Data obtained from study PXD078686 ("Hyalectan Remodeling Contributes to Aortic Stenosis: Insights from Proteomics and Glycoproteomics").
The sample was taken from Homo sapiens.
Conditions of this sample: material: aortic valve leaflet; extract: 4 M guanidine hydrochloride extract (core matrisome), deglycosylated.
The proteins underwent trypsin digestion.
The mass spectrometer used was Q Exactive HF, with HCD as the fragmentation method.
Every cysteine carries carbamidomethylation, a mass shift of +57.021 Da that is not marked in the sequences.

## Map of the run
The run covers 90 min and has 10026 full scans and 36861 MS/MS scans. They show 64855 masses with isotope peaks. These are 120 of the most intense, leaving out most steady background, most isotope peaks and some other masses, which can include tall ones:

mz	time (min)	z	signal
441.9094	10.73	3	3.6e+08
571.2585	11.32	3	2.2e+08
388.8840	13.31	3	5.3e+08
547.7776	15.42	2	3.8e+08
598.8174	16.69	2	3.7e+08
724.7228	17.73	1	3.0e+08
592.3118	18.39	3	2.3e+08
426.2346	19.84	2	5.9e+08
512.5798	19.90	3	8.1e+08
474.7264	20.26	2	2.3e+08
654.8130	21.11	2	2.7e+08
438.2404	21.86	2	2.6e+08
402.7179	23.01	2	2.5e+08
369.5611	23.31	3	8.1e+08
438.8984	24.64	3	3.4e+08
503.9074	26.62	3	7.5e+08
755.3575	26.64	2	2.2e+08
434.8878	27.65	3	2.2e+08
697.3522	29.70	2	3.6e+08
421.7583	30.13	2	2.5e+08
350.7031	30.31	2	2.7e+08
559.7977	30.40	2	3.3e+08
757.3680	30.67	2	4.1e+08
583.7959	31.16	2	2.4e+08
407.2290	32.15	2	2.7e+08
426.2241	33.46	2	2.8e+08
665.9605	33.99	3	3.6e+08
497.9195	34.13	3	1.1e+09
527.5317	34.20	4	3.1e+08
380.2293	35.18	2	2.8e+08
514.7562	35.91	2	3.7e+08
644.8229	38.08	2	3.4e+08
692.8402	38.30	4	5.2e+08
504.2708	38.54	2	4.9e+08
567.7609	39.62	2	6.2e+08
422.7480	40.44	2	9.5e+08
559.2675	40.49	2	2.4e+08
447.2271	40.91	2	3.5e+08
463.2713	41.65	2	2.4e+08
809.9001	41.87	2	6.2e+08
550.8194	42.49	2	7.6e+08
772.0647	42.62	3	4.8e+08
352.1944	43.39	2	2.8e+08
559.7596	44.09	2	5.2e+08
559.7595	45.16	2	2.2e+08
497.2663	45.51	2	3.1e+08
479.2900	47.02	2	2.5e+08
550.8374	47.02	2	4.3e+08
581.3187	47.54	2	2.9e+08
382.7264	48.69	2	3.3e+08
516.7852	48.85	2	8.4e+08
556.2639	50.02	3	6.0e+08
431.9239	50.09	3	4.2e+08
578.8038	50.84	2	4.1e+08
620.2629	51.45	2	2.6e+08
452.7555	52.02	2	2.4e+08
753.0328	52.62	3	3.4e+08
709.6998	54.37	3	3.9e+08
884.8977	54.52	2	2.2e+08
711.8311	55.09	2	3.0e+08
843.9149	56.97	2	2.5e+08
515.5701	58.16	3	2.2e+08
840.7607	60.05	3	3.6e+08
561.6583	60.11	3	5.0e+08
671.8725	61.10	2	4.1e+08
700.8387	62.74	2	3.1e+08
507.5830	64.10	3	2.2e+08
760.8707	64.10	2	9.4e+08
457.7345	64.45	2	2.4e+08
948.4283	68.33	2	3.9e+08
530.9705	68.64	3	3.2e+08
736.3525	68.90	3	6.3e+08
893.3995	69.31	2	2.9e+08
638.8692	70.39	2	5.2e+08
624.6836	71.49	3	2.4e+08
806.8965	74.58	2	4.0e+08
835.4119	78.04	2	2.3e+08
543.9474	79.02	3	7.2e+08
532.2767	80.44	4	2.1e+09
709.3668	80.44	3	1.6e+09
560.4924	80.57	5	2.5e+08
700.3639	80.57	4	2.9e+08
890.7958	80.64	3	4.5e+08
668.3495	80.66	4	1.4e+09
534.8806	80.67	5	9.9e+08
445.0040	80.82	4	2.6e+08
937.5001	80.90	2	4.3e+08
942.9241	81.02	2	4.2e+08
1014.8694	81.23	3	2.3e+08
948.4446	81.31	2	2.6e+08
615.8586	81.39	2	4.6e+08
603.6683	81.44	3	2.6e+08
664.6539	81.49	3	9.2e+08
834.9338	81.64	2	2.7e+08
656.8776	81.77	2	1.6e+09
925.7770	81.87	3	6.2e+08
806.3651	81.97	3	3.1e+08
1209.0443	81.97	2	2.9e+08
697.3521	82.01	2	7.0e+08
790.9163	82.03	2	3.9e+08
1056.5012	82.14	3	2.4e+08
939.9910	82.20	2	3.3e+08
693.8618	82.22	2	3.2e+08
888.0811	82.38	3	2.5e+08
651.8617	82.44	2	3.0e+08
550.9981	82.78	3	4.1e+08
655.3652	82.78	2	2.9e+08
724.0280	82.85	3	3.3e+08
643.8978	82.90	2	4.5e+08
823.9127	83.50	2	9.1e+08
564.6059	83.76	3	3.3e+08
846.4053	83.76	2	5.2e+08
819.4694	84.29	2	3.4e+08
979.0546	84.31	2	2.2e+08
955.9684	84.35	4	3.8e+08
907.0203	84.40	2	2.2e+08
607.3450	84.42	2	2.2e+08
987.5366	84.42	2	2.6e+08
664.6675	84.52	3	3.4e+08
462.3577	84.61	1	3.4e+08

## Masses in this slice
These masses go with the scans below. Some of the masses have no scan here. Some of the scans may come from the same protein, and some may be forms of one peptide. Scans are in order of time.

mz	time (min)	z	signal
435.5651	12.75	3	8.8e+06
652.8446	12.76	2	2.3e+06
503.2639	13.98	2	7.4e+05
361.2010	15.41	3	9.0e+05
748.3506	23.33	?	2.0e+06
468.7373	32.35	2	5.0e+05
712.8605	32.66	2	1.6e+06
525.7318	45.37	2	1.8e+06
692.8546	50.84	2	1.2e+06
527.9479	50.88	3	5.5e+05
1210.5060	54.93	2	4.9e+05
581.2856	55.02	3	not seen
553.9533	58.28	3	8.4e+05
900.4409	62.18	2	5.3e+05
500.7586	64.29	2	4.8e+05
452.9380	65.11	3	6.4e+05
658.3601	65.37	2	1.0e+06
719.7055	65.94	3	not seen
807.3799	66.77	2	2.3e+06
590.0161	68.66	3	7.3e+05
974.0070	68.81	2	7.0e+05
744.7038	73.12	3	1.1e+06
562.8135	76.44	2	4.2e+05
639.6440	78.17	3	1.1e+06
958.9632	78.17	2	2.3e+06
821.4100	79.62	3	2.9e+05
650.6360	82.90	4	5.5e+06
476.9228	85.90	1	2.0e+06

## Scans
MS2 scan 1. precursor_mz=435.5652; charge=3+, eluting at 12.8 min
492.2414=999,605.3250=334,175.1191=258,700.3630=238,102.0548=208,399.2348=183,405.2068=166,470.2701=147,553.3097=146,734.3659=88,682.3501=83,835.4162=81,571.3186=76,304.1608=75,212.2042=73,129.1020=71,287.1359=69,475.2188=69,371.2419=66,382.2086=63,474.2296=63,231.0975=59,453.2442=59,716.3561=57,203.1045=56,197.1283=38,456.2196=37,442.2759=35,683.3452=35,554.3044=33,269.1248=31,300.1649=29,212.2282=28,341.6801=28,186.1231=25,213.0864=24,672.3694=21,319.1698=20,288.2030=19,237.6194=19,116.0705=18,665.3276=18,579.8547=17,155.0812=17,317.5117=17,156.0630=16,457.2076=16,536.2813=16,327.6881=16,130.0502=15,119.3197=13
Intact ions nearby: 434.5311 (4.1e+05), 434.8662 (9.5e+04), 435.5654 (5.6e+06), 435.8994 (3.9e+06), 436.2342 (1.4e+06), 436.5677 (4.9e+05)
Matches:
  KGNVATEISTER (confident, 99%)
Peak annotations: 102.0548 (imm. E) | 175.1191 (y1) | 186.1231 (b2) | 203.1045 (y3^2) | 213.0864 (int. TE-H2O) | 231.0975 (int. TE) | 237.6194 (y4-H2O^2) | 287.1359 (y2-NH3) | 300.1649 (b3) | 304.1608 (y2) | 341.6801 (b7-H2O^2) | 371.2419 (a4) | 382.2086 (b4-NH3) | 399.2348 (b4) | 405.2068 (y3) | 442.2759 (a5) | 453.2442 (b5-NH3) | 470.2701 (b5) | 474.2296 (y4-H2O) | 475.2188 (y4-NH3) | 492.2414 (y4) | 553.3097 (b6-H2O) | 571.3186 (b6) | 605.3250 (y5) | 672.3694 (a7) | 682.3501 (b7-H2O) | 700.3630 (b7) | 716.3561 (y6-H2O) | 734.3659 (y6) | 835.4162 (y7)

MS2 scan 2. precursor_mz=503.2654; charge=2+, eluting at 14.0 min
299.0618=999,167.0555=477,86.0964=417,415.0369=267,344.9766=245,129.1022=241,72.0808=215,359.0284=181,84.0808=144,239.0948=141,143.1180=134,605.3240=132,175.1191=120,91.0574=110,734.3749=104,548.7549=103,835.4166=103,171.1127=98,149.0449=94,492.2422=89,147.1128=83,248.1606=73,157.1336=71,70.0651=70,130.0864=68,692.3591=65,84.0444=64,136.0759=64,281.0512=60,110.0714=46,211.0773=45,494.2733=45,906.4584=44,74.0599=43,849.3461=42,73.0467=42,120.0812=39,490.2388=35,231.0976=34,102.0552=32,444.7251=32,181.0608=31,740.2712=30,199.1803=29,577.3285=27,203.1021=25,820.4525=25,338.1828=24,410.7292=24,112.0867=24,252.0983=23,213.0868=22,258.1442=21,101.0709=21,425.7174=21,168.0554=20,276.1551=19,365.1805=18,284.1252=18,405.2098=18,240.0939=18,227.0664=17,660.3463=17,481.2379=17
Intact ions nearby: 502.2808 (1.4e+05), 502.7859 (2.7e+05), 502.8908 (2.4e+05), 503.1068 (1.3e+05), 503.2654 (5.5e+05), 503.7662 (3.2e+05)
Compared with scan 1, the neutral mass is about 299.16 Da lighter. Recurring here: scan 1's y1, y3, y4, y5, y6 and y7. Shifted by that mass: scan 1's b5 to 171.1127 (b2 here).
Matches:
  VATEISTER (confident, 99%)
Peak annotations: 72.0808 (imm. V) | 74.0599 (imm. T) | 84.0444 (imm. E-H2O) | 86.0964 (imm. L/I) | 102.0552 (imm. E) | 112.0867 (imm. R-NH3) | 143.1180 (a2) | 171.1127 (b2) | 175.1191 (y1) | 405.2098 (y3) | 444.7251 (y8-H2O^2) | 492.2422 (y4) | 605.3240 (y5) | 734.3749 (y6) | 835.4166 (y7) | 906.4584 (y8)

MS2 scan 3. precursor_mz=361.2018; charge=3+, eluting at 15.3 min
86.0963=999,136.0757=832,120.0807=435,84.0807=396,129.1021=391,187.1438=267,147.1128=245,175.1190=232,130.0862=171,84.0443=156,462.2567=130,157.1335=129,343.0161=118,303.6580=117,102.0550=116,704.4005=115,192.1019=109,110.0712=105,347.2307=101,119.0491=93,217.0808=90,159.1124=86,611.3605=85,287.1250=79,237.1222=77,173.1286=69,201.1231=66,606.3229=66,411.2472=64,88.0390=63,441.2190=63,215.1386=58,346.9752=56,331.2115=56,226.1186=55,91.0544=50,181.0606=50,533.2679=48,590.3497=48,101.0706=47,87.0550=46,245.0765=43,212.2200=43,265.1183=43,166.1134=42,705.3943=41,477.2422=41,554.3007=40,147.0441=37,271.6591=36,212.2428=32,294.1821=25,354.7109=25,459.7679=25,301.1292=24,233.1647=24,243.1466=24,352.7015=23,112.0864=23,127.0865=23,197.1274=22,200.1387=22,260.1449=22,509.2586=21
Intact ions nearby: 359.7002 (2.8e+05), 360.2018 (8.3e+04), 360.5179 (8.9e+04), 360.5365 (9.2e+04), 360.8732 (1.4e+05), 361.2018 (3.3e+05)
Matches:
  YTLNKN(deam)SLK (confident, 99%)
Peak annotations: 84.0807 (imm. K-NH3) | 86.0963 (imm. L/I) | 87.0550 (imm. N) | 129.1021 (y1-H2O) | 130.0862 (y1-NH3) | 136.0757 (imm. Y) | 147.1128 (y1) | 237.1222 (a2) | 265.1183 (b2) | 347.2307 (y3) | 352.7015 (y6^2) | 459.7679 (y8^2) | 462.2567 (y4) | 590.3497 (y5) | 704.4005 (y6)

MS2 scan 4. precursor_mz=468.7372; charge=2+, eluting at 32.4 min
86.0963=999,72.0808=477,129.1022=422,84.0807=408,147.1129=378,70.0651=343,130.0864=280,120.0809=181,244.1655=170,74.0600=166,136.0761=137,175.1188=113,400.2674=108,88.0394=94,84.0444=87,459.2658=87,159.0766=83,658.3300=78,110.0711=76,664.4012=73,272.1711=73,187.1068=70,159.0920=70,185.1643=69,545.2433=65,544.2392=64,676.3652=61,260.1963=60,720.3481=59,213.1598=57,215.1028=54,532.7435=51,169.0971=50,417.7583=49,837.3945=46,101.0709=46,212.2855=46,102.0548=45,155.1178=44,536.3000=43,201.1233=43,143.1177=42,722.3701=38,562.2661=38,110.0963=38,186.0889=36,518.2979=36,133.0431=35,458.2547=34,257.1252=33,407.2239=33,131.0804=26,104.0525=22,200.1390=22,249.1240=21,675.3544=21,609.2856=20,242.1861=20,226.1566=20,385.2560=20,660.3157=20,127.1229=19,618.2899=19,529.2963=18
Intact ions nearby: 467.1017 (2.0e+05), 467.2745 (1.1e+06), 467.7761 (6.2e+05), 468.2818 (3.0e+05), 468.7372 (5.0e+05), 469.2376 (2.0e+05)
Matches:
  VDLSDYPK (confident, 99%)
Peak annotations: 70.0651 (imm. P) | 72.0808 (imm. V) | 84.0807 (imm. K-NH3) | 86.0963 (imm. L/I) | 88.0394 (imm. D) | 129.1022 (y1-H2O) | 130.0864 (y1-NH3) | 136.0761 (imm. Y) | 147.1129 (y1) | 187.1068 (a2) | 201.1233 (int. LS) | 215.1028 (b2) | 226.1566 (y2-H2O) | 244.1655 (y2) | 407.2239 (y3) | 609.2856 (y5) | 722.3701 (y6) | 837.3945 (y7)

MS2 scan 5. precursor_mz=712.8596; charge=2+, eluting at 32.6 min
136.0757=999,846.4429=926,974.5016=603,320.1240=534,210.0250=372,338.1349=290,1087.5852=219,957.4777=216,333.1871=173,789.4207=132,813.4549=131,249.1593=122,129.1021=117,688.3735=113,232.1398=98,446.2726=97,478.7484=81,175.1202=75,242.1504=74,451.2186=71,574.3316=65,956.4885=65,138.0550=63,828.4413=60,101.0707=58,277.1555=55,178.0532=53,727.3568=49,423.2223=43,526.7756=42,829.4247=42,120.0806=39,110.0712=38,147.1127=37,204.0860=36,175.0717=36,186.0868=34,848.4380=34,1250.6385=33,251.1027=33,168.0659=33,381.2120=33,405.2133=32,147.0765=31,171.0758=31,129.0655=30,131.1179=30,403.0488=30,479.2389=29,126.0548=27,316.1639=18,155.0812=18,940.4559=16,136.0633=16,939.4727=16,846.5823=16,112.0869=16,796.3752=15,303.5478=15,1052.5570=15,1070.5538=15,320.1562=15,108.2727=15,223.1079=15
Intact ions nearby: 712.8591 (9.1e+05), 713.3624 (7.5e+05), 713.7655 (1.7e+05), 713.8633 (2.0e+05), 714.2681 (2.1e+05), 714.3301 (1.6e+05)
Matches:
  SSYLQGTNQITGR (confident, 99%)
Peak annotations: 101.0707 (imm. Q) | 112.0869 (imm. R-NH3) | 136.0757 (imm. Y) | 147.0765 (a2) | 175.0717 (b2) | 175.1202 (y1) | 186.0868 (int. QG) | 223.1079 (int. SY-CO) | 232.1398 (y2) | 242.1504 (int. LQ) | 249.1593 (int. YL-CO) | 251.1027 (int. SY) | 277.1555 (int. YL) | 316.1639 (y3-NH3) | 320.1240 (b3-H2O) | 333.1871 (y3) | 338.1349 (b3) | 405.2133 (int. YLQ) | 423.2223 (a4) | 446.2726 (y4) | 451.2186 (b4) | 478.7484 (y9-H2O^2) | 479.2389 (y9-NH3^2) | 574.3316 (y5) | 688.3735 (y6) | 789.4207 (y7) | 846.4429 (y8) | 956.4885 (y9-H2O) | 957.4777 (y9-NH3) | 974.5016 (y9) | 1070.5538 (y10-NH3) | 1087.5852 (y10) | 1250.6385 (y11)

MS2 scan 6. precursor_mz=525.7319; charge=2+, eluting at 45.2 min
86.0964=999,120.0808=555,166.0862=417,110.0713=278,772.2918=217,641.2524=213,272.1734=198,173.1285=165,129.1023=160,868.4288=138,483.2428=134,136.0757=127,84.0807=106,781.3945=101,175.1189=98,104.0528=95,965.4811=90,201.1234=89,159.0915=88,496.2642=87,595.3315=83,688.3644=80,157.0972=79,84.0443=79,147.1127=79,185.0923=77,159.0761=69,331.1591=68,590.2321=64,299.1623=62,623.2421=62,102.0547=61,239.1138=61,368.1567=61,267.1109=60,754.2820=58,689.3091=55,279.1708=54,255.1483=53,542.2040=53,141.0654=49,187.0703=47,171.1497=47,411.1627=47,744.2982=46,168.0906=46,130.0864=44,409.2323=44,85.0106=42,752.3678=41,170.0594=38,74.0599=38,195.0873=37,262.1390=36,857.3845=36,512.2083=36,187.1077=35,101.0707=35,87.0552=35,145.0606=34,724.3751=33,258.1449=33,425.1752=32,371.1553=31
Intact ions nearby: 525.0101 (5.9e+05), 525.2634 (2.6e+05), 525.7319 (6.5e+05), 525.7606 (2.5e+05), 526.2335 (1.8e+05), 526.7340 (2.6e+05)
Matches:
  TEHGSEMLF (confident, 99%)
Peak annotations: 74.0599 (a1) | 84.0443 (imm. E-H2O) | 86.0964 (imm. L/I) | 102.0547 (imm. E) | 104.0528 (imm. M) | 110.0713 (imm. H) | 120.0808 (imm. F) | 145.0606 (int. GS) | 166.0862 (y1) | 195.0873 (int. HG) | 239.1138 (int. EH-CO) | 267.1109 (int. EH) | 279.1708 (y2) | 368.1567 (b3) | 411.1627 (int. EHGS) | 425.1752 (b4) | 512.2083 (b5) | 623.2421 (b6-H2O) | 641.2524 (b6) | 744.2982 (a7) | 754.2820 (b7-H2O) | 772.2918 (b7)

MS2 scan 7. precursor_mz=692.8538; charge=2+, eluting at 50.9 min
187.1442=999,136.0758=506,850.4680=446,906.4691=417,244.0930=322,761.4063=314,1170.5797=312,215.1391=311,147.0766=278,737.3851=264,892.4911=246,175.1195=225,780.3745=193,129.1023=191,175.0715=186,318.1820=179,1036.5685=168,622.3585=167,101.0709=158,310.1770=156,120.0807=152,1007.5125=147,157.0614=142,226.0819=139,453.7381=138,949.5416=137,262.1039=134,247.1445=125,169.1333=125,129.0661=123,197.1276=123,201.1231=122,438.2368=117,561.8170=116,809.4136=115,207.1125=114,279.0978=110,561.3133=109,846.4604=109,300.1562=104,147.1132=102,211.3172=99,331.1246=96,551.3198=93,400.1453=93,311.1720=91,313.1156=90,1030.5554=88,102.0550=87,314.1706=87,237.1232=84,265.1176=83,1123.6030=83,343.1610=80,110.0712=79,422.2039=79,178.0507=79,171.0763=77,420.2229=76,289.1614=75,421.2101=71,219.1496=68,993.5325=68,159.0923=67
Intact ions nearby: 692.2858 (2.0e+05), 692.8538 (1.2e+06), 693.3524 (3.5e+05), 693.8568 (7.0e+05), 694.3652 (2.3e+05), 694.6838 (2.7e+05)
Matches:
  SSSSSVIDALQYK (confident, 99%)
Peak annotations: 101.0709 (imm. Q) | 129.1023 (y1-H2O) | 136.0758 (imm. Y) | 147.0766 (a2) | 147.1132 (y1) | 157.0614 (b2-H2O) | 175.0715 (b2) | 244.0930 (b3-H2O) | 262.1039 (b3) | 300.1562 (int. IDA) | 310.1770 (y2) | 331.1246 (b4-H2O) | 420.2229 (y3-H2O) | 421.2101 (y3-NH3) | 438.2368 (y3) | 551.3198 (y4) | 622.3585 (y5) | 737.3851 (y6) | 850.4680 (y7) | 949.5416 (y8) | 1036.5685 (y9) | 1123.6030 (y10)

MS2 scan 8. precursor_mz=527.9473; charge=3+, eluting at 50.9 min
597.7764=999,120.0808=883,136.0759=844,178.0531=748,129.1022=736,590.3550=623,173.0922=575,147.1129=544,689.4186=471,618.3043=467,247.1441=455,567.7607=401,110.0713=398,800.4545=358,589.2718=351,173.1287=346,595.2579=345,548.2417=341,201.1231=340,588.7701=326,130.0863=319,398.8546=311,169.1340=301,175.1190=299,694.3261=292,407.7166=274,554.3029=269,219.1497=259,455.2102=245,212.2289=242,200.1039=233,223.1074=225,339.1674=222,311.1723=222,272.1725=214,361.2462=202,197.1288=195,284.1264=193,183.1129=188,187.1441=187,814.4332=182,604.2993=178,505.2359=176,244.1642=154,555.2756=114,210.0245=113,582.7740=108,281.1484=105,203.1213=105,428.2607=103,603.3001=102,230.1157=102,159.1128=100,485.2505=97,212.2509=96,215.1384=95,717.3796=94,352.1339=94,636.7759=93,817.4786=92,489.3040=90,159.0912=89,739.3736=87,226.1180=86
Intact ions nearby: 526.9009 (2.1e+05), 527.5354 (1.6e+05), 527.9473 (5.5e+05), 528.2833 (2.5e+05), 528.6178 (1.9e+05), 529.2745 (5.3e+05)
Matches:
  N(deam)KYGMVAQVTQTLK (fairly confident, 95%)
Peak annotations: 129.1022 (y1-H2O) | 130.0863 (y1-NH3) | 136.0759 (imm. Y) | 147.1129 (y1) | 226.1180 (b2-H2O) | 352.1339 (int. YGM) | 361.2462 (y3) | 489.3040 (y4) | 590.3550 (y5) | 595.2579 (b5) | 689.4186 (y6) | 694.3261 (b6) | 800.4545 (y7-NH3) | 817.4786 (y7)

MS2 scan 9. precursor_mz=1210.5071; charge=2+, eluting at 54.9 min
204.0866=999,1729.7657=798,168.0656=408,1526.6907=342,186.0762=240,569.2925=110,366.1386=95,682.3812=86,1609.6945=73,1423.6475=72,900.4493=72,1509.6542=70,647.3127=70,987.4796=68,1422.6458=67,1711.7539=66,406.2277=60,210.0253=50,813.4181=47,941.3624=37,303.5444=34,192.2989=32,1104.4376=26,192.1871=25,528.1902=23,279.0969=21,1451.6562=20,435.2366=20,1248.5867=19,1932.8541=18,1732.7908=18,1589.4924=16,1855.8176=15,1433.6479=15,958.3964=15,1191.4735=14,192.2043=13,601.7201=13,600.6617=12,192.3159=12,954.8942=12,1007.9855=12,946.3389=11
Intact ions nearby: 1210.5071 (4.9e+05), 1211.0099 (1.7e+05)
Matches:
  YDFN(HexNAc2Hex3)SSMLYSTAK picked at isotope +1 (fairly confident, 90%)
Peak annotations: 168.0656 (ox HexNAc-2H2O) | 186.0762 (ox HexNAc-H2O) | 204.0866 (ox HexNAc) | 279.0969 (b2) | 366.1386 (ox HexHexNAc) | 406.2277 (y4) | 528.1902 (ox Hex2HexNAc) | 569.2925 (y5) | 682.3812 (y6) | 813.4181 (y7) | 900.4493 (y8) | 941.3624 (b8-NH3) | 958.3964 (b8) | 987.4796 (y9) | 1104.4376 (b9-NH3) | 1191.4735 (b10-NH3) | 1248.5867 (y11) | 1526.6907 (Y0) | 1729.7657 (Y1) | 1932.8541 (Y2)

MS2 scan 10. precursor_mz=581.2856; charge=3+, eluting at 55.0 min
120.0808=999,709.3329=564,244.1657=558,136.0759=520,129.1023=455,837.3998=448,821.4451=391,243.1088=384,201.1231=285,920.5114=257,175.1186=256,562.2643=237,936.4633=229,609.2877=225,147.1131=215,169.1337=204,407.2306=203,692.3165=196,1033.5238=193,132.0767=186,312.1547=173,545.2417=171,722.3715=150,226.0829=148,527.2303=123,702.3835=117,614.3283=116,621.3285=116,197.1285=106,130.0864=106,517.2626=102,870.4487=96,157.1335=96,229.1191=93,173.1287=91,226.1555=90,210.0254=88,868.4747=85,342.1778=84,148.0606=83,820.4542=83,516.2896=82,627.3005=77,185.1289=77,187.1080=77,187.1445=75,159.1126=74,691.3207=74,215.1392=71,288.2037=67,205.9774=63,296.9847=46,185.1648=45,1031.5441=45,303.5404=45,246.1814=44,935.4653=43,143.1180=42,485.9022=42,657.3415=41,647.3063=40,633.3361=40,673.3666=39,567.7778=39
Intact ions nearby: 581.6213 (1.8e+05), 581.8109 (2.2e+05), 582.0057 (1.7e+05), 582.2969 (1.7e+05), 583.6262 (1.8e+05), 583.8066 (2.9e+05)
Relative to scan 4, the neutral mass is about 805.38 Da heavier. Shared peaks include scan 4's y1, y2, y3, y5, y6 and y7.
Matches:
  KMTSNFPVDLSDYPK (confident, 99%)
Peak annotations: 120.0808 (imm. F) | 129.1023 (y1-H2O) | 130.0864 (y1-NH3) | 136.0759 (imm. Y) | 147.1131 (y1) | 169.1337 (int. PV-CO) | 173.1287 (int. LS-CO) | 197.1285 (int. PV) | 201.1231 (int. LS) | 226.1555 (y2-H2O) | 229.1191 (int. DL) | 244.1657 (y2) | 312.1547 (int. PVD) | 407.2306 (y3) | 517.2626 (y9^2) | 545.2417 (b5-NH3) | 562.2643 (b5) | 609.2877 (y5) | 627.3005 (int. PVDLSD) | 691.3207 (b6-H2O) | 709.3329 (b6) | 722.3715 (y6) | 837.3998 (y7) | 936.4633 (y8) | 1033.5238 (y9)

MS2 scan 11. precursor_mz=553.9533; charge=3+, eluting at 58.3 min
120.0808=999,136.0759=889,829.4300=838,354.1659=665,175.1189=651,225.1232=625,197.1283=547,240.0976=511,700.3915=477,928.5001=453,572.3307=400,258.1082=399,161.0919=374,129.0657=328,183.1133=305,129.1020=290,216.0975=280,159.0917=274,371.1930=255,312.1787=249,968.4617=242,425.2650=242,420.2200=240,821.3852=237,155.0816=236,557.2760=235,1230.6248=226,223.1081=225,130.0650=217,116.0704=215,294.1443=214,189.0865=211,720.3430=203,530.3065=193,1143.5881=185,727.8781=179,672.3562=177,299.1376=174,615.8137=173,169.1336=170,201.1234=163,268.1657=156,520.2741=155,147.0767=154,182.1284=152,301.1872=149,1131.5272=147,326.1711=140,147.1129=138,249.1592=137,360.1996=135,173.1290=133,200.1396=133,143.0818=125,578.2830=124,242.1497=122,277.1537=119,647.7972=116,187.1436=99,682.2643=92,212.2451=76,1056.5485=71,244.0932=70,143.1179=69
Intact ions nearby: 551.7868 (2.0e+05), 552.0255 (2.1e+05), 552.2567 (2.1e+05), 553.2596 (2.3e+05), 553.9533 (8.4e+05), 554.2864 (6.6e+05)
Matches:
  TSQLSSQVEQFLHR (confident, 99%)
Peak annotations: 120.0808 (imm. F) | 161.0919 (a2) | 175.1189 (y1) | 189.0865 (b2) | 299.1376 (b3-H2O) | 312.1787 (y2) | 425.2650 (y3) | 520.2741 (y8-NH3^2) | 572.3307 (y4) | 615.8137 (y10^2) | 672.3562 (y11^2) | 700.3915 (y5) | 727.8781 (y12-NH3^2) | 829.4300 (y6) | 928.5001 (y7) | 1056.5485 (y8) | 1143.5881 (y9) | 1230.6248 (y10)

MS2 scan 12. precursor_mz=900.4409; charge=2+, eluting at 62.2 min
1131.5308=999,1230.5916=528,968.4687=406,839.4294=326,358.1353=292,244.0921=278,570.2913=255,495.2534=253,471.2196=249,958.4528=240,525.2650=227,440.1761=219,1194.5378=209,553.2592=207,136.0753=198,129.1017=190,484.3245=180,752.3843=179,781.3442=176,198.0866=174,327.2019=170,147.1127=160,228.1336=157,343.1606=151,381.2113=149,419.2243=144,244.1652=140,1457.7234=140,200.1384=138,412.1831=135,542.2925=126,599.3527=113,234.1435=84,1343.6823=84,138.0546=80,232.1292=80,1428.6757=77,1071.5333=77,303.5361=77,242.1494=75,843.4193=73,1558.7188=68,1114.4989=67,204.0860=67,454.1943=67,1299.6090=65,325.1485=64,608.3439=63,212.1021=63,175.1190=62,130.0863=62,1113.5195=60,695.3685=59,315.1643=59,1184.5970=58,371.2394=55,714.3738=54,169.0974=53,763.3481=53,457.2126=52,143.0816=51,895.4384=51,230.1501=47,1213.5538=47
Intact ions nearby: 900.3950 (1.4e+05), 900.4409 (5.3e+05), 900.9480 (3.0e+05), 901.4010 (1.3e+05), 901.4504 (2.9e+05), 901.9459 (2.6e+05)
Matches:
  VN(deam)QNLVYESGSLNFSK (fairly confident, 95%)
Peak annotations: 129.1017 (y1-H2O) | 130.0863 (y1-NH3) | 136.0753 (imm. Y) | 147.1127 (y1) | 200.1384 (int. NL-CO) | 228.1336 (int. NL) | 234.1435 (y2) | 244.0921 (int. N(deam)Q) | 315.1643 (a3) | 325.1485 (b3-H2O) | 327.2019 (int. NLV) | 343.1606 (b3) | 358.1353 (int. N(deam)QN) | 381.2113 (y3) | 440.1761 (b4-NH3) | 457.2126 (b4) | 471.2196 (int. N(deam)QNL) | 495.2534 (y4) | 542.2925 (a5) | 553.2592 (b5-NH3) | 570.2913 (b5) | 608.3439 (y5) | 695.3685 (y6) | 752.3843 (y7) | 839.4294 (y8) | 968.4687 (y9) | 1113.5195 (y10-H2O) | 1114.4989 (y10-NH3) | 1131.5308 (y10) | 1213.5538 (y11-NH3) | 1230.5916 (y11) | 1343.6823 (y12) | 1457.7234 (y13)

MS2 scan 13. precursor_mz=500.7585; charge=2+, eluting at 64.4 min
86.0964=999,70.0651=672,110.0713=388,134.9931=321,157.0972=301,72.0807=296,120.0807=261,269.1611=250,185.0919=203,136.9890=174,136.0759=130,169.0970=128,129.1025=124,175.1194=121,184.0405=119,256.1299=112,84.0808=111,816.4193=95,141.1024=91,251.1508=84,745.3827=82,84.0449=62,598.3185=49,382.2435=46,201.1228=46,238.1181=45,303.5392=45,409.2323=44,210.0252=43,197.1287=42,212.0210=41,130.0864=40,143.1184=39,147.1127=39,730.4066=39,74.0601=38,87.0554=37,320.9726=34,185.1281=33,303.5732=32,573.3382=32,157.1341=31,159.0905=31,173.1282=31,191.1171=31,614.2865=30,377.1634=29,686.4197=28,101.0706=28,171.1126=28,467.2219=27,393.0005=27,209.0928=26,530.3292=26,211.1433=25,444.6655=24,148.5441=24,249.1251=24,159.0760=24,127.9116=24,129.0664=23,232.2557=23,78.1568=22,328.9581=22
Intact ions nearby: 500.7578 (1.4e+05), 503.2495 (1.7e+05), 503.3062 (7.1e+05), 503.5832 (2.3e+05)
Matches:
  SPAFTDLHL (confident, 98%)
Peak annotations: 70.0651 (imm. P) | 74.0601 (imm. T) | 86.0964 (imm. L/I) | 110.0713 (imm. H) | 120.0807 (imm. F) | 141.1024 (int. PA-CO) | 157.0972 (a2) | 169.0970 (int. PA) | 185.0919 (b2) | 238.1181 (b3-H2O) | 249.1251 (int. FT) | 251.1508 (y2-H2O) | 256.1299 (b3) | 269.1611 (y2) | 382.2435 (y3) | 467.2219 (int. TDLH) | 598.3185 (y5) | 745.3827 (y6) | 816.4193 (y7)

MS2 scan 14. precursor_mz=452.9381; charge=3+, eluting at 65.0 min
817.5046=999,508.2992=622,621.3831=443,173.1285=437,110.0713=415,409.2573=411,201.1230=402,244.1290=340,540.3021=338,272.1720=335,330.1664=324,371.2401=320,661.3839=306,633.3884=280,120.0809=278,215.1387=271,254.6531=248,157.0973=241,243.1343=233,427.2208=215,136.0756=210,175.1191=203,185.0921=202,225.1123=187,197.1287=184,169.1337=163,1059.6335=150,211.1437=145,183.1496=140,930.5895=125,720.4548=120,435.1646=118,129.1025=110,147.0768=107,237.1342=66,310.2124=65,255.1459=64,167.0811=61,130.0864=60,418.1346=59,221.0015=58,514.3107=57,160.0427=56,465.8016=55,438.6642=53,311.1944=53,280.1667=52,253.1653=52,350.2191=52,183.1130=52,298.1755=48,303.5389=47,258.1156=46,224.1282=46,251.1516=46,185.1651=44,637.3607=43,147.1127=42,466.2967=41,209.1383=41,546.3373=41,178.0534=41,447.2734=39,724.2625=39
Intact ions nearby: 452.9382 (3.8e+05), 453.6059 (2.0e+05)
Matches:
  PSLELPVLHVPR (confident, 99%)
Peak annotations: 110.0713 (imm. H) | 157.0973 (a2) | 167.0811 (b2-H2O) | 169.1337 (int. PV-CO) | 173.1285 (int. SL-CO) | 175.1191 (y1) | 183.1130 (int. SL-H2O) | 183.1496 (int. LP-CO) | 185.0921 (b2) | 197.1287 (int. PV) | 201.1230 (int. SL) | 209.1383 (int. HV-CO) | 211.1437 (int. LP) | 215.1387 (int. LE-CO) | 237.1342 (int. HV) | 243.1343 (int. LE) | 251.1516 (int. LH) | 254.6531 (y4^2) | 255.1459 (y2-NH3) | 272.1720 (y2) | 280.1667 (b3-H2O) | 298.1755 (b3) | 310.2124 (int. LPV) | 311.1944 (y5^2) | 330.1664 (int. SLE) | 350.2191 (int. VLH) | 371.2401 (y3) | 409.2573 (y7^2) | 427.2208 (b4) | 447.2734 (int. PVLH) | 465.8016 (y8^2) | 508.2992 (y4) | 540.3021 (b5) | 546.3373 (int. PVLHV) | 621.3831 (y5) | 637.3607 (b6) | 720.4548 (y6) | 817.5046 (y7) | 930.5895 (y8) | 1059.6335 (y9)

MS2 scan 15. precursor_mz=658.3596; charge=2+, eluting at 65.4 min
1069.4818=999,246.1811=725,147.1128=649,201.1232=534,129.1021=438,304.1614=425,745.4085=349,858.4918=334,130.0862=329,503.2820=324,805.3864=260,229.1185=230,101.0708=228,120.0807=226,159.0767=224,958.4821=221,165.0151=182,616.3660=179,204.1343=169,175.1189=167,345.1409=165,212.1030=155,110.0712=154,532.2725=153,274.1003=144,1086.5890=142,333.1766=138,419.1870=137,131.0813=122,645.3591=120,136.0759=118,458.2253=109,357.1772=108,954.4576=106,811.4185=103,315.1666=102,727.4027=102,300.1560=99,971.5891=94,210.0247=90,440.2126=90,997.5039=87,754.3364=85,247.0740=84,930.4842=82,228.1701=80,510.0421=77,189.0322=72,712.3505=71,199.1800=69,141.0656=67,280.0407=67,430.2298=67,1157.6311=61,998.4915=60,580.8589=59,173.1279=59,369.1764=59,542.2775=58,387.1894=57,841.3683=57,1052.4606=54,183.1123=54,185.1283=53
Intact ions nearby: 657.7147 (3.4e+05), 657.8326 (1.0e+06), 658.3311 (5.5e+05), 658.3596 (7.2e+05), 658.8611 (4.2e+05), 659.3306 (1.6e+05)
Matches:
  ASADLIEIGLEGK (confident, 99%)
Peak annotations: 129.1021 (y1-H2O) | 130.0862 (y1-NH3) | 131.0813 (a2) | 141.0656 (b2-H2O) | 147.1128 (y1) | 159.0767 (b2) | 204.1343 (y2) | 212.1030 (b3-H2O) | 300.1560 (int. ADL) | 315.1666 (y3-H2O) | 333.1766 (y3) | 345.1409 (b4) | 357.1772 (int. GLEG) | 387.1894 (int. SADL) | 430.2298 (a5) | 440.2126 (b5-H2O) | 458.2253 (b5) | 503.2820 (y5) | 616.3660 (y6) | 727.4027 (y7-H2O) | 745.4085 (y7) | 858.4918 (y8) | 1157.6311 (y11)

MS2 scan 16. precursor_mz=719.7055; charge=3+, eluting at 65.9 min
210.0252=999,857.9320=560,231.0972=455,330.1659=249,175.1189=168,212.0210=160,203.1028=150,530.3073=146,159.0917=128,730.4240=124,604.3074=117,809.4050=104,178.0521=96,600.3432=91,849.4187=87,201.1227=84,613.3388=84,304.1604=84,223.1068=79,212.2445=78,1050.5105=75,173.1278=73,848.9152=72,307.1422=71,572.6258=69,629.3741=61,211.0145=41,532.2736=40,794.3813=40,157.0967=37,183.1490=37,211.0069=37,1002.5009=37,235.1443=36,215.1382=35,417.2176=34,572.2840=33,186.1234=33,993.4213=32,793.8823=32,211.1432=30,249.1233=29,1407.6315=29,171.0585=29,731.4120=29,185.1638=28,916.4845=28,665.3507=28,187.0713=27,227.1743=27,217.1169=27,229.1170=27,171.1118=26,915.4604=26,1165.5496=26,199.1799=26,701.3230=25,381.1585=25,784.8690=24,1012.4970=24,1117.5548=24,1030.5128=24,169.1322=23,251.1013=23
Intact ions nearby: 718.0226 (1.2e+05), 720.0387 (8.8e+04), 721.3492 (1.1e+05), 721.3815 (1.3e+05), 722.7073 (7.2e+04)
Matches:
  TEVIPPLIEN(deam)RQSWSVCK (leaning, 80%)
  another sequence or form (doubtful, 20%)
Peak annotations: 159.0917 (imm. W) | 203.1028 (a2) | 231.0972 (b2) | 307.1422 (y2) | 330.1659 (b3) | 665.3507 (int. PPLIEN(deam)) | 809.4050 (y13^2) | 849.4187 (y14-NH3^2) | 857.9320 (y14^2) | 1050.5105 (y8) | 1165.5496 (y9)

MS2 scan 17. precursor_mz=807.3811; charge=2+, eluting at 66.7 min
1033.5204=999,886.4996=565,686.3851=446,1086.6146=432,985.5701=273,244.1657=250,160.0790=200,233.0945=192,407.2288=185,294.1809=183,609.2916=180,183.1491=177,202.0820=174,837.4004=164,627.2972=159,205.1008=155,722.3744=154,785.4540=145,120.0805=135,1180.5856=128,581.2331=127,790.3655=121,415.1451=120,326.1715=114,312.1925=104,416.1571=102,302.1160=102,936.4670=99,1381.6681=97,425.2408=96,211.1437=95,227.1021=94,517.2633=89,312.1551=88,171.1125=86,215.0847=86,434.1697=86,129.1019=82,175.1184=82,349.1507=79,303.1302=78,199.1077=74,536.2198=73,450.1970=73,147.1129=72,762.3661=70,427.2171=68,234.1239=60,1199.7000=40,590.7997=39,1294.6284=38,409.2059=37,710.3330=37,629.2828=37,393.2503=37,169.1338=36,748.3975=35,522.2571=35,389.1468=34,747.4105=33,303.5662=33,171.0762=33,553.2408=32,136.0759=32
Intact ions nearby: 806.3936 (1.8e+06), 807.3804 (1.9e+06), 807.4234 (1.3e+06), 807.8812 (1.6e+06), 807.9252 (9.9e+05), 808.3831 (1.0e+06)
Relative to scan 10, this peptide measures about 128.09 Da lighter. Shared peaks include that scan's y2, y3, y5, y6, y7, y8, y9 and y9^2. Shifted by that mass: scan 10's b5 to 434.1697 (b4 here), b6 to 581.2331 (b5 here).
Matches:
  MTSNFPVDLSDYPK (confident, 99%)
Peak annotations: 120.0805 (imm. F) | 129.1019 (y1-H2O) | 136.0759 (imm. Y) | 147.1129 (y1) | 202.0820 (int. SN) | 205.1008 (a2) | 215.0847 (b2-H2O) | 233.0945 (b2) | 244.1657 (y2) | 302.1160 (b3-H2O) | 303.1302 (int. TSN) | 312.1551 (int. PVD) | 349.1507 (int. SNF) | 407.2288 (y3) | 416.1571 (b4-H2O) | 425.2408 (int. PVDL) | 434.1697 (b4) | 450.1970 (int. TSNF) | 517.2633 (y9^2) | 522.2571 (y4) | 553.2408 (a5) | 581.2331 (b5) | 590.7997 (y10^2) | 609.2916 (y5) | 627.2972 (int. PVDLSD) | 722.3744 (y6) | 837.4004 (y7) | 936.4670 (y8) | 1033.5204 (y9) | 1180.5856 (y10) | 1294.6284 (y11) | 1381.6681 (y12)

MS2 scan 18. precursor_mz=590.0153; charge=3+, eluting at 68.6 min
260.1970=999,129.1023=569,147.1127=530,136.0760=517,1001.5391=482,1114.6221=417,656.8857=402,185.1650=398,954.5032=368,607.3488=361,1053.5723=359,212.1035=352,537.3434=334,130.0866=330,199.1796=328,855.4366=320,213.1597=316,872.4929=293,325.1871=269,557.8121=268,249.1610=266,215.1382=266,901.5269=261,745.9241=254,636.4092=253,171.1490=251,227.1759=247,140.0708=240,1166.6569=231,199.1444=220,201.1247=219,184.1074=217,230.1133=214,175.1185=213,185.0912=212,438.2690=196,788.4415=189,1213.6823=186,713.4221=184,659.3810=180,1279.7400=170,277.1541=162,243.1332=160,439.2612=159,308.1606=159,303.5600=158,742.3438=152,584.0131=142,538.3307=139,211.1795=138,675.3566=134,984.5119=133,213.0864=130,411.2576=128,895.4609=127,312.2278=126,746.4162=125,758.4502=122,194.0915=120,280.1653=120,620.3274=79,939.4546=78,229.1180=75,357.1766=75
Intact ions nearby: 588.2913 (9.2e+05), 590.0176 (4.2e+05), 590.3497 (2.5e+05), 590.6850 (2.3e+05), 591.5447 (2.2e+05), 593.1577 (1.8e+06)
Matches:
  QTIIVVLENVQRN(deam)LK (fairly confident, 95%)
Peak annotations: 129.1023 (y1-H2O) | 130.0866 (y1-NH3) | 147.1127 (y1) | 171.1490 (int. VV-CO) | 185.1650 (int. IV-CO) | 199.1444 (int. VV) | 199.1796 (int. II-CO) | 201.1247 (int. N(deam)L-CO) | 212.1035 (b2-H2O) | 213.0864 (b2-NH3) | 213.1597 (int. IV) | 215.1382 (int. TI) | 227.1759 (int. II) | 229.1180 (int. N(deam)L) | 230.1133 (b2) | 243.1332 (int. LE) | 260.1970 (y2) | 312.2278 (int. IVV) | 325.1871 (b3-H2O) | 357.1766 (int. LEN) | 438.2690 (b4-H2O) | 537.3434 (b5-H2O) | 557.8121 (y9^2) | 584.0131 (parent-H2O^3) | 607.3488 (y10^2) | 636.4092 (b6-H2O) | 656.8857 (y11^2) | 659.3810 (y5) | 713.4221 (y12^2) | 745.9241 (b13-H2O^2) | 746.4162 (b13-NH3^2) | 758.4502 (y6) | 872.4929 (y7) | 984.5119 (y8-NH3) | 1001.5391 (y8) | 1114.6221 (y9) | 1213.6823 (y10)

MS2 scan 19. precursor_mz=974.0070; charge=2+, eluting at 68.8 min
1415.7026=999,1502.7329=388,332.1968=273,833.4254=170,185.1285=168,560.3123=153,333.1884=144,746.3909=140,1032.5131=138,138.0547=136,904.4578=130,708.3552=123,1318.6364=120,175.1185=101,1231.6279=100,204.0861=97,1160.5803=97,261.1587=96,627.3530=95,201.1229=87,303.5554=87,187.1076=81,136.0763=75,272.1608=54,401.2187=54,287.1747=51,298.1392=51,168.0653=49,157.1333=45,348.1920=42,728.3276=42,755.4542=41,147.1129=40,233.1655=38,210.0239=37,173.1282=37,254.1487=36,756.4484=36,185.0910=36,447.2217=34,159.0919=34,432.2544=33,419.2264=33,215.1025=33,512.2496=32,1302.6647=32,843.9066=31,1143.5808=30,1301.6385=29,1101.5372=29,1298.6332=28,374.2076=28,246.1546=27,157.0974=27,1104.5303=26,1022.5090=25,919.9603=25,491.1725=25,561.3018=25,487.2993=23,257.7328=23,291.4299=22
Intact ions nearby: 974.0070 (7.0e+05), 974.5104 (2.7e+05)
Matches:
  ALFLSPSAQQASWQVSAR (confident, 99%)
Peak annotations: 157.0974 (int. SP-CO) | 157.1333 (a2) | 159.0919 (imm. W) | 173.1282 (int. LS-CO) | 175.1185 (y1) | 185.0910 (int. SP) | 185.1285 (b2) | 187.1076 (int. VS) | 201.1229 (int. LS) | 233.1655 (int. LF-CO) | 246.1546 (y2) | 261.1587 (int. LF) | 332.1968 (b3) | 333.1884 (y3) | 348.1920 (int. FLS) | 432.2544 (y4) | 512.2496 (int. PSAQQ) | 560.3123 (y5) | 708.3552 (y13^2) | 746.3909 (y6) | 833.4254 (y7) | 904.4578 (y8) | 1032.5131 (y9) | 1160.5803 (y10) | 1231.6279 (y11) | 1301.6385 (y12-NH3) | 1318.6364 (y12) | 1415.7026 (y13) | 1502.7329 (y14)

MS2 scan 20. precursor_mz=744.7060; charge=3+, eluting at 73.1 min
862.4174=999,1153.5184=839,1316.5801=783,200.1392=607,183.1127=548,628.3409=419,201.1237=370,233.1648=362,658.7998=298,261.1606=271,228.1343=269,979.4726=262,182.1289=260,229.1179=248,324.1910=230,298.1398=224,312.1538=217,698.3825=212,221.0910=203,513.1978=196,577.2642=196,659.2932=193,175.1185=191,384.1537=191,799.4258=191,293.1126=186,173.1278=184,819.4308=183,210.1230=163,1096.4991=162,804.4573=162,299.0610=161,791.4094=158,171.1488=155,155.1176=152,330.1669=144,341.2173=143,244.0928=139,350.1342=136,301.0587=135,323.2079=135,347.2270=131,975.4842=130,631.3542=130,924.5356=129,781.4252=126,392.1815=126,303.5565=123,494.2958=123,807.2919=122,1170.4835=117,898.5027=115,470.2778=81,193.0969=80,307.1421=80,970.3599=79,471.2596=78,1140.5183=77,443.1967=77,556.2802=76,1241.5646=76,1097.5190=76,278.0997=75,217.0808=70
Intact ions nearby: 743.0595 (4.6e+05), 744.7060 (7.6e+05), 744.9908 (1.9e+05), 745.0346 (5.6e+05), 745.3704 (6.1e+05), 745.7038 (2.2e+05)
Matches:
  QVLFLDTVYGNCSTHFTVK picked at isotope +3 (leaning, 80%)
  QVLFLDTVYGN(deam)CSTHFTVK picked at isotope +2 (doubtful, 10%)
Peak annotations (best match): 200.1392 (a2) | 210.1230 (b2-H2O) | 228.1343 (b2) | 312.1538 (int. LDT-H2O) | 323.2079 (b3-H2O) | 324.1910 (b3-NH3) | 330.1669 (int. LDT) | 341.2173 (b3) | 347.2270 (y3) | 470.2778 (b4-H2O) | 471.2596 (b4-NH3) | 494.2958 (y4) | 631.3542 (y5) | 698.3825 (b6-H2O) | 799.4258 (b7-H2O) | 819.4308 (y7) | 862.4174 (y15-H2O^2) | 898.5027 (b8-H2O) | 979.4726 (y8)

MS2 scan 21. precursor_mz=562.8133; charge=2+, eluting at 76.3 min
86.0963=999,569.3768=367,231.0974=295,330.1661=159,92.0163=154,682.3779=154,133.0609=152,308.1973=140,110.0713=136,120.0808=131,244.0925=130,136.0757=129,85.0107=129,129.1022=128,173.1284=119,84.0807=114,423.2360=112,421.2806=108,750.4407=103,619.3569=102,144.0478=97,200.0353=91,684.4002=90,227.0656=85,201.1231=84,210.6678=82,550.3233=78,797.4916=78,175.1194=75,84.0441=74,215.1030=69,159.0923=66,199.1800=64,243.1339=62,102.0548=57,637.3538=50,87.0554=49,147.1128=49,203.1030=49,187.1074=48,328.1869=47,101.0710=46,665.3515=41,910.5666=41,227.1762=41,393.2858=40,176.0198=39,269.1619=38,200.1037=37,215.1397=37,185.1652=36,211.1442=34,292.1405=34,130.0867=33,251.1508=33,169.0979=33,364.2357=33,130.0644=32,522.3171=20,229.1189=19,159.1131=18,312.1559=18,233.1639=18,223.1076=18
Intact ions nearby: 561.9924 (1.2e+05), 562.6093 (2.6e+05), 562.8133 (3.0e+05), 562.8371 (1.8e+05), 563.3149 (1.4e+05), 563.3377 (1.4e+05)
Matches:
  TEVIPPLIEN (confident, 99%)
Peak annotations: 84.0441 (imm. E-H2O) | 86.0963 (imm. L/I) | 87.0554 (imm. N) | 102.0548 (imm. E) | 133.0609 (y1) | 203.1030 (a2) | 231.0974 (b2) | 244.0925 (y2-H2O) | 308.1973 (int. IPP) | 312.1559 (b3-H2O) | 330.1661 (b3) | 421.2806 (int. IPPL) | 550.3233 (int. PPLIE) | 637.3538 (b6) | 665.3515 (y6-NH3) | 682.3779 (y6) | 750.4407 (b7)

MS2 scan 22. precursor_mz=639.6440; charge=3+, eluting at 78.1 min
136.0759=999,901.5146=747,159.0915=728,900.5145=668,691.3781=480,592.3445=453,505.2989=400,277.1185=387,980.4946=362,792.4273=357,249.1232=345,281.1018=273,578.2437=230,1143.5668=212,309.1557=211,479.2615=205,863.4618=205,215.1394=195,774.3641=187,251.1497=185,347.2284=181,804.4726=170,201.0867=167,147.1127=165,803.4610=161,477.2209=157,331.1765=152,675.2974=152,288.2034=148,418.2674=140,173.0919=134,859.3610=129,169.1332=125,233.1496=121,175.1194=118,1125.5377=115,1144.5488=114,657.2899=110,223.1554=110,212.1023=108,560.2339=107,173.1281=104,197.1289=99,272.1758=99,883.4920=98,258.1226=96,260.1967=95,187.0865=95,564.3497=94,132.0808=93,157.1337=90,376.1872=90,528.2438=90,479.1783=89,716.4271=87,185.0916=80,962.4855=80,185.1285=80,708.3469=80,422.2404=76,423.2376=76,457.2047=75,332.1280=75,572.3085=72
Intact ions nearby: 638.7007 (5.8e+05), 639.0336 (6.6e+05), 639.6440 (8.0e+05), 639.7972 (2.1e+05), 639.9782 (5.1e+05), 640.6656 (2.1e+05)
Matches:
  FEVDSPVYN(deam)ATWSASLK picked at isotope +2 (fairly confident, 90%)
Peak annotations: 136.0759 (imm. Y) | 147.1127 (y1) | 159.0915 (imm. W) | 169.1332 (int. PV-CO) | 173.0919 (int. AT) | 185.0916 (int. SP) | 197.1289 (int. PV) | 249.1232 (a2) | 260.1967 (y2) | 277.1185 (b2) | 347.2284 (y3) | 376.1872 (b3) | 418.2674 (y4) | 505.2989 (y5) | 560.2339 (b5-H2O) | 578.2437 (b5) | 657.2899 (b6-H2O) | 675.2974 (b6) | 691.3781 (y6) | 774.3641 (b7) | 792.4273 (y7) | 863.4618 (y8)

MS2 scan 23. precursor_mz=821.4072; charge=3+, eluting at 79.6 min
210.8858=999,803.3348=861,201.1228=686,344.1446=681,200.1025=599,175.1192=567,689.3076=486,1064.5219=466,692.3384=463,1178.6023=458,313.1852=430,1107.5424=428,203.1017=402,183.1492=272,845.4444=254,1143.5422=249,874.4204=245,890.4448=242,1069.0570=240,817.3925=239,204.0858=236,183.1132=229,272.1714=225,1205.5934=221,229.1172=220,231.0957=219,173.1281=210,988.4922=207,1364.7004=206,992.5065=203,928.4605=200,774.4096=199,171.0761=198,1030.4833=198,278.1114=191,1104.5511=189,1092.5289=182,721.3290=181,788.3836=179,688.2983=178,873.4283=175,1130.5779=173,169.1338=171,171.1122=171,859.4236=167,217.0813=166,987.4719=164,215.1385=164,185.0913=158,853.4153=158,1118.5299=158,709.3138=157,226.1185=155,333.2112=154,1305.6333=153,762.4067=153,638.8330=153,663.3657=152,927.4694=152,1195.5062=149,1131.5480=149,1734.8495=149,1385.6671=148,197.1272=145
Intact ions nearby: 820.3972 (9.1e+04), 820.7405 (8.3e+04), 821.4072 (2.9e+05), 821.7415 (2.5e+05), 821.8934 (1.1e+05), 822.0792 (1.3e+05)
Matches:
  IDDIWNLEVKEN(deam)FAGEATLQR (fairly confident, 90%)
Peak annotations: 175.1192 (y1) | 201.1228 (a2) | 229.1172 (b2) | 344.1446 (b3) | 774.4096 (y7) | 788.3836 (y14-NH3^2) | 845.4444 (y8) | 853.4153 (b7-NH3) | 873.4283 (b15^2) | 992.5065 (y9) | 1107.5424 (y10) | 1364.7004 (y12)

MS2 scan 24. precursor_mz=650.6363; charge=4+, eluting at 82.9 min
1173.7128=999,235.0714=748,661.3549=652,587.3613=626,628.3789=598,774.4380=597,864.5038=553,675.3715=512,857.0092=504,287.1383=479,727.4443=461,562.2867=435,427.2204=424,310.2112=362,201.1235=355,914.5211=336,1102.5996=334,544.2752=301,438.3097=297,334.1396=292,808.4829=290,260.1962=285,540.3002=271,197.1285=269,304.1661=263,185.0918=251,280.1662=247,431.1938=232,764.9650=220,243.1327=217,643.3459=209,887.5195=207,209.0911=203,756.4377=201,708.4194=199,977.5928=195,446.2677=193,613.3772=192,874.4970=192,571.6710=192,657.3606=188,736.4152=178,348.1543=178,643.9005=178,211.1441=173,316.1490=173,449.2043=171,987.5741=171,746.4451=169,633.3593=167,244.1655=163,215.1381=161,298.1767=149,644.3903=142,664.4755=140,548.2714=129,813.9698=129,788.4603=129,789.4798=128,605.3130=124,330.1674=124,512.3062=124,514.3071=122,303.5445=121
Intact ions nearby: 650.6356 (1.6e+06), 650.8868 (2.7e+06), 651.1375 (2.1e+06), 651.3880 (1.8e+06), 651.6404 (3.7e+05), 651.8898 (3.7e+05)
Matches:
  VPSYTLILPSLELPVLHVPRN(deam)LK (leaning, 75%)
  VPSYTLILPSLELPVLHVPR(cit)NLK (doubtful, 20%)
Peak annotations (best match): 185.0918 (int. PS) | 197.1285 (b2) | 201.1235 (int. SL) | 211.1441 (int. LP) | 215.1381 (int. TL) | 243.1327 (int. LE) | 260.1962 (y2) | 280.1662 (int. LPS-H2O) | 298.1767 (int. LPS) | 310.2112 (int. LPV) | 330.1674 (int. SLE) | 348.1543 (int. PSY) | 427.2204 (int. PSLE) | 449.2043 (int. PSYT) | 540.3002 (int. PSLEL) | 548.2714 (b5) | 562.2867 (int. PSYTL) | 571.6710 (y15^3) | 587.3613 (y10^2) | 628.3789 (y5) | 633.3593 (a6) | 643.3459 (b6-H2O) | 643.9005 (y11^2) | 661.3549 (b6) | 675.3715 (int. PSYTLI) | 708.4194 (y12^2) | 727.4443 (y6) | 746.4451 (a7) | 756.4377 (b7-H2O) | 764.9650 (y13^2) | 774.4380 (b7) | 808.4829 (y14^2) | 857.0092 (y15^2) | 864.5038 (y7) | 887.5195 (b8) | 977.5928 (y8) | 1173.7128 (y10)

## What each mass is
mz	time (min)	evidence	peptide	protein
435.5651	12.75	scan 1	KGNVATEISTER	APOB
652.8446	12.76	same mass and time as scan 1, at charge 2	KGNVATEISTER	APOB
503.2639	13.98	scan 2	VATEISTER	APOB
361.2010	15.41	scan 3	YTLNKN(deam)SLK	APOB
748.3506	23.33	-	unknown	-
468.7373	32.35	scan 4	VDLSDYPK	APOB
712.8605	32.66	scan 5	SSYLQGTNQITGR	APOB
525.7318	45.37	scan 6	TEHGSEMLF	APOB
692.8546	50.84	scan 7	SSSSSVIDALQYK	APOB
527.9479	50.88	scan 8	N(deam)KYGMVAQVTQTLK	APOB
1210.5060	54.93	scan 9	YDFN(HexNAc2Hex3)SSMLYSTAK picked at isotope +1	APOB
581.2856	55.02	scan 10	KMTSNFPVDLSDYPK	APOB
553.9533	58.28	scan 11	TSQLSSQVEQFLHR	APOB
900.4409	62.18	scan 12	VN(deam)QNLVYESGSLNFSK	APOB
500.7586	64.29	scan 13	SPAFTDLHL	APOB
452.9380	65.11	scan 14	PSLELPVLHVPR	APOB
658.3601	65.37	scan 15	ASADLIEIGLEGK	APOB
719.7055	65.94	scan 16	TEVIPPLIEN(deam)RQSWSVCK (uncertain)	APOB, if the peptide is right
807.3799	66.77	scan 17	MTSNFPVDLSDYPK	APOB
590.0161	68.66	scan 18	QTIIVVLENVQRN(deam)LK	APOB
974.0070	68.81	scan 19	ALFLSPSAQQASWQVSAR	APOB
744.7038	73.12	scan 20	QVLFLDTVYGNCSTHFTVK picked at isotope +3 (uncertain)	APOB
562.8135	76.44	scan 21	TEVIPPLIEN	APOB
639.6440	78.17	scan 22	FEVDSPVYN(deam)ATWSASLK picked at isotope +2	APOB
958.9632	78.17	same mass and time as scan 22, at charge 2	FEVDSPVYN(deam)ATWSASLK picked at isotope +2	APOB
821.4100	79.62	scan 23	IDDIWNLEVKEN(deam)FAGEATLQR	APOB
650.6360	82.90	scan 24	VPSYTLILPSLELPVLHVPRN(deam)LK (site uncertain)	APOB
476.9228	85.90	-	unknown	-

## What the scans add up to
- Scans 1, 2, 3, 4, 5, 6, 7, 8, 9, 10, 11, 12, 13, 14, 15, 17, 18, 19, 20, 21, 22, 23 and 24: 23 peptides of Apolipoprotein B-100 (APOB, P04114). These scans cover residues 175-193, 196-207, 274-287, 683-695, 950-959, 1188-1202, 1287-1295, 1524-1536, 2086-2100, 2837-2845, 2970-2985, 3075-3092, 3292-3314, 3368-3380, 3462-3474, 3538-3558, 3887-3903, 3980-3988 and 4433-4446 of its 4563 residues. Scan 16 may belong here too.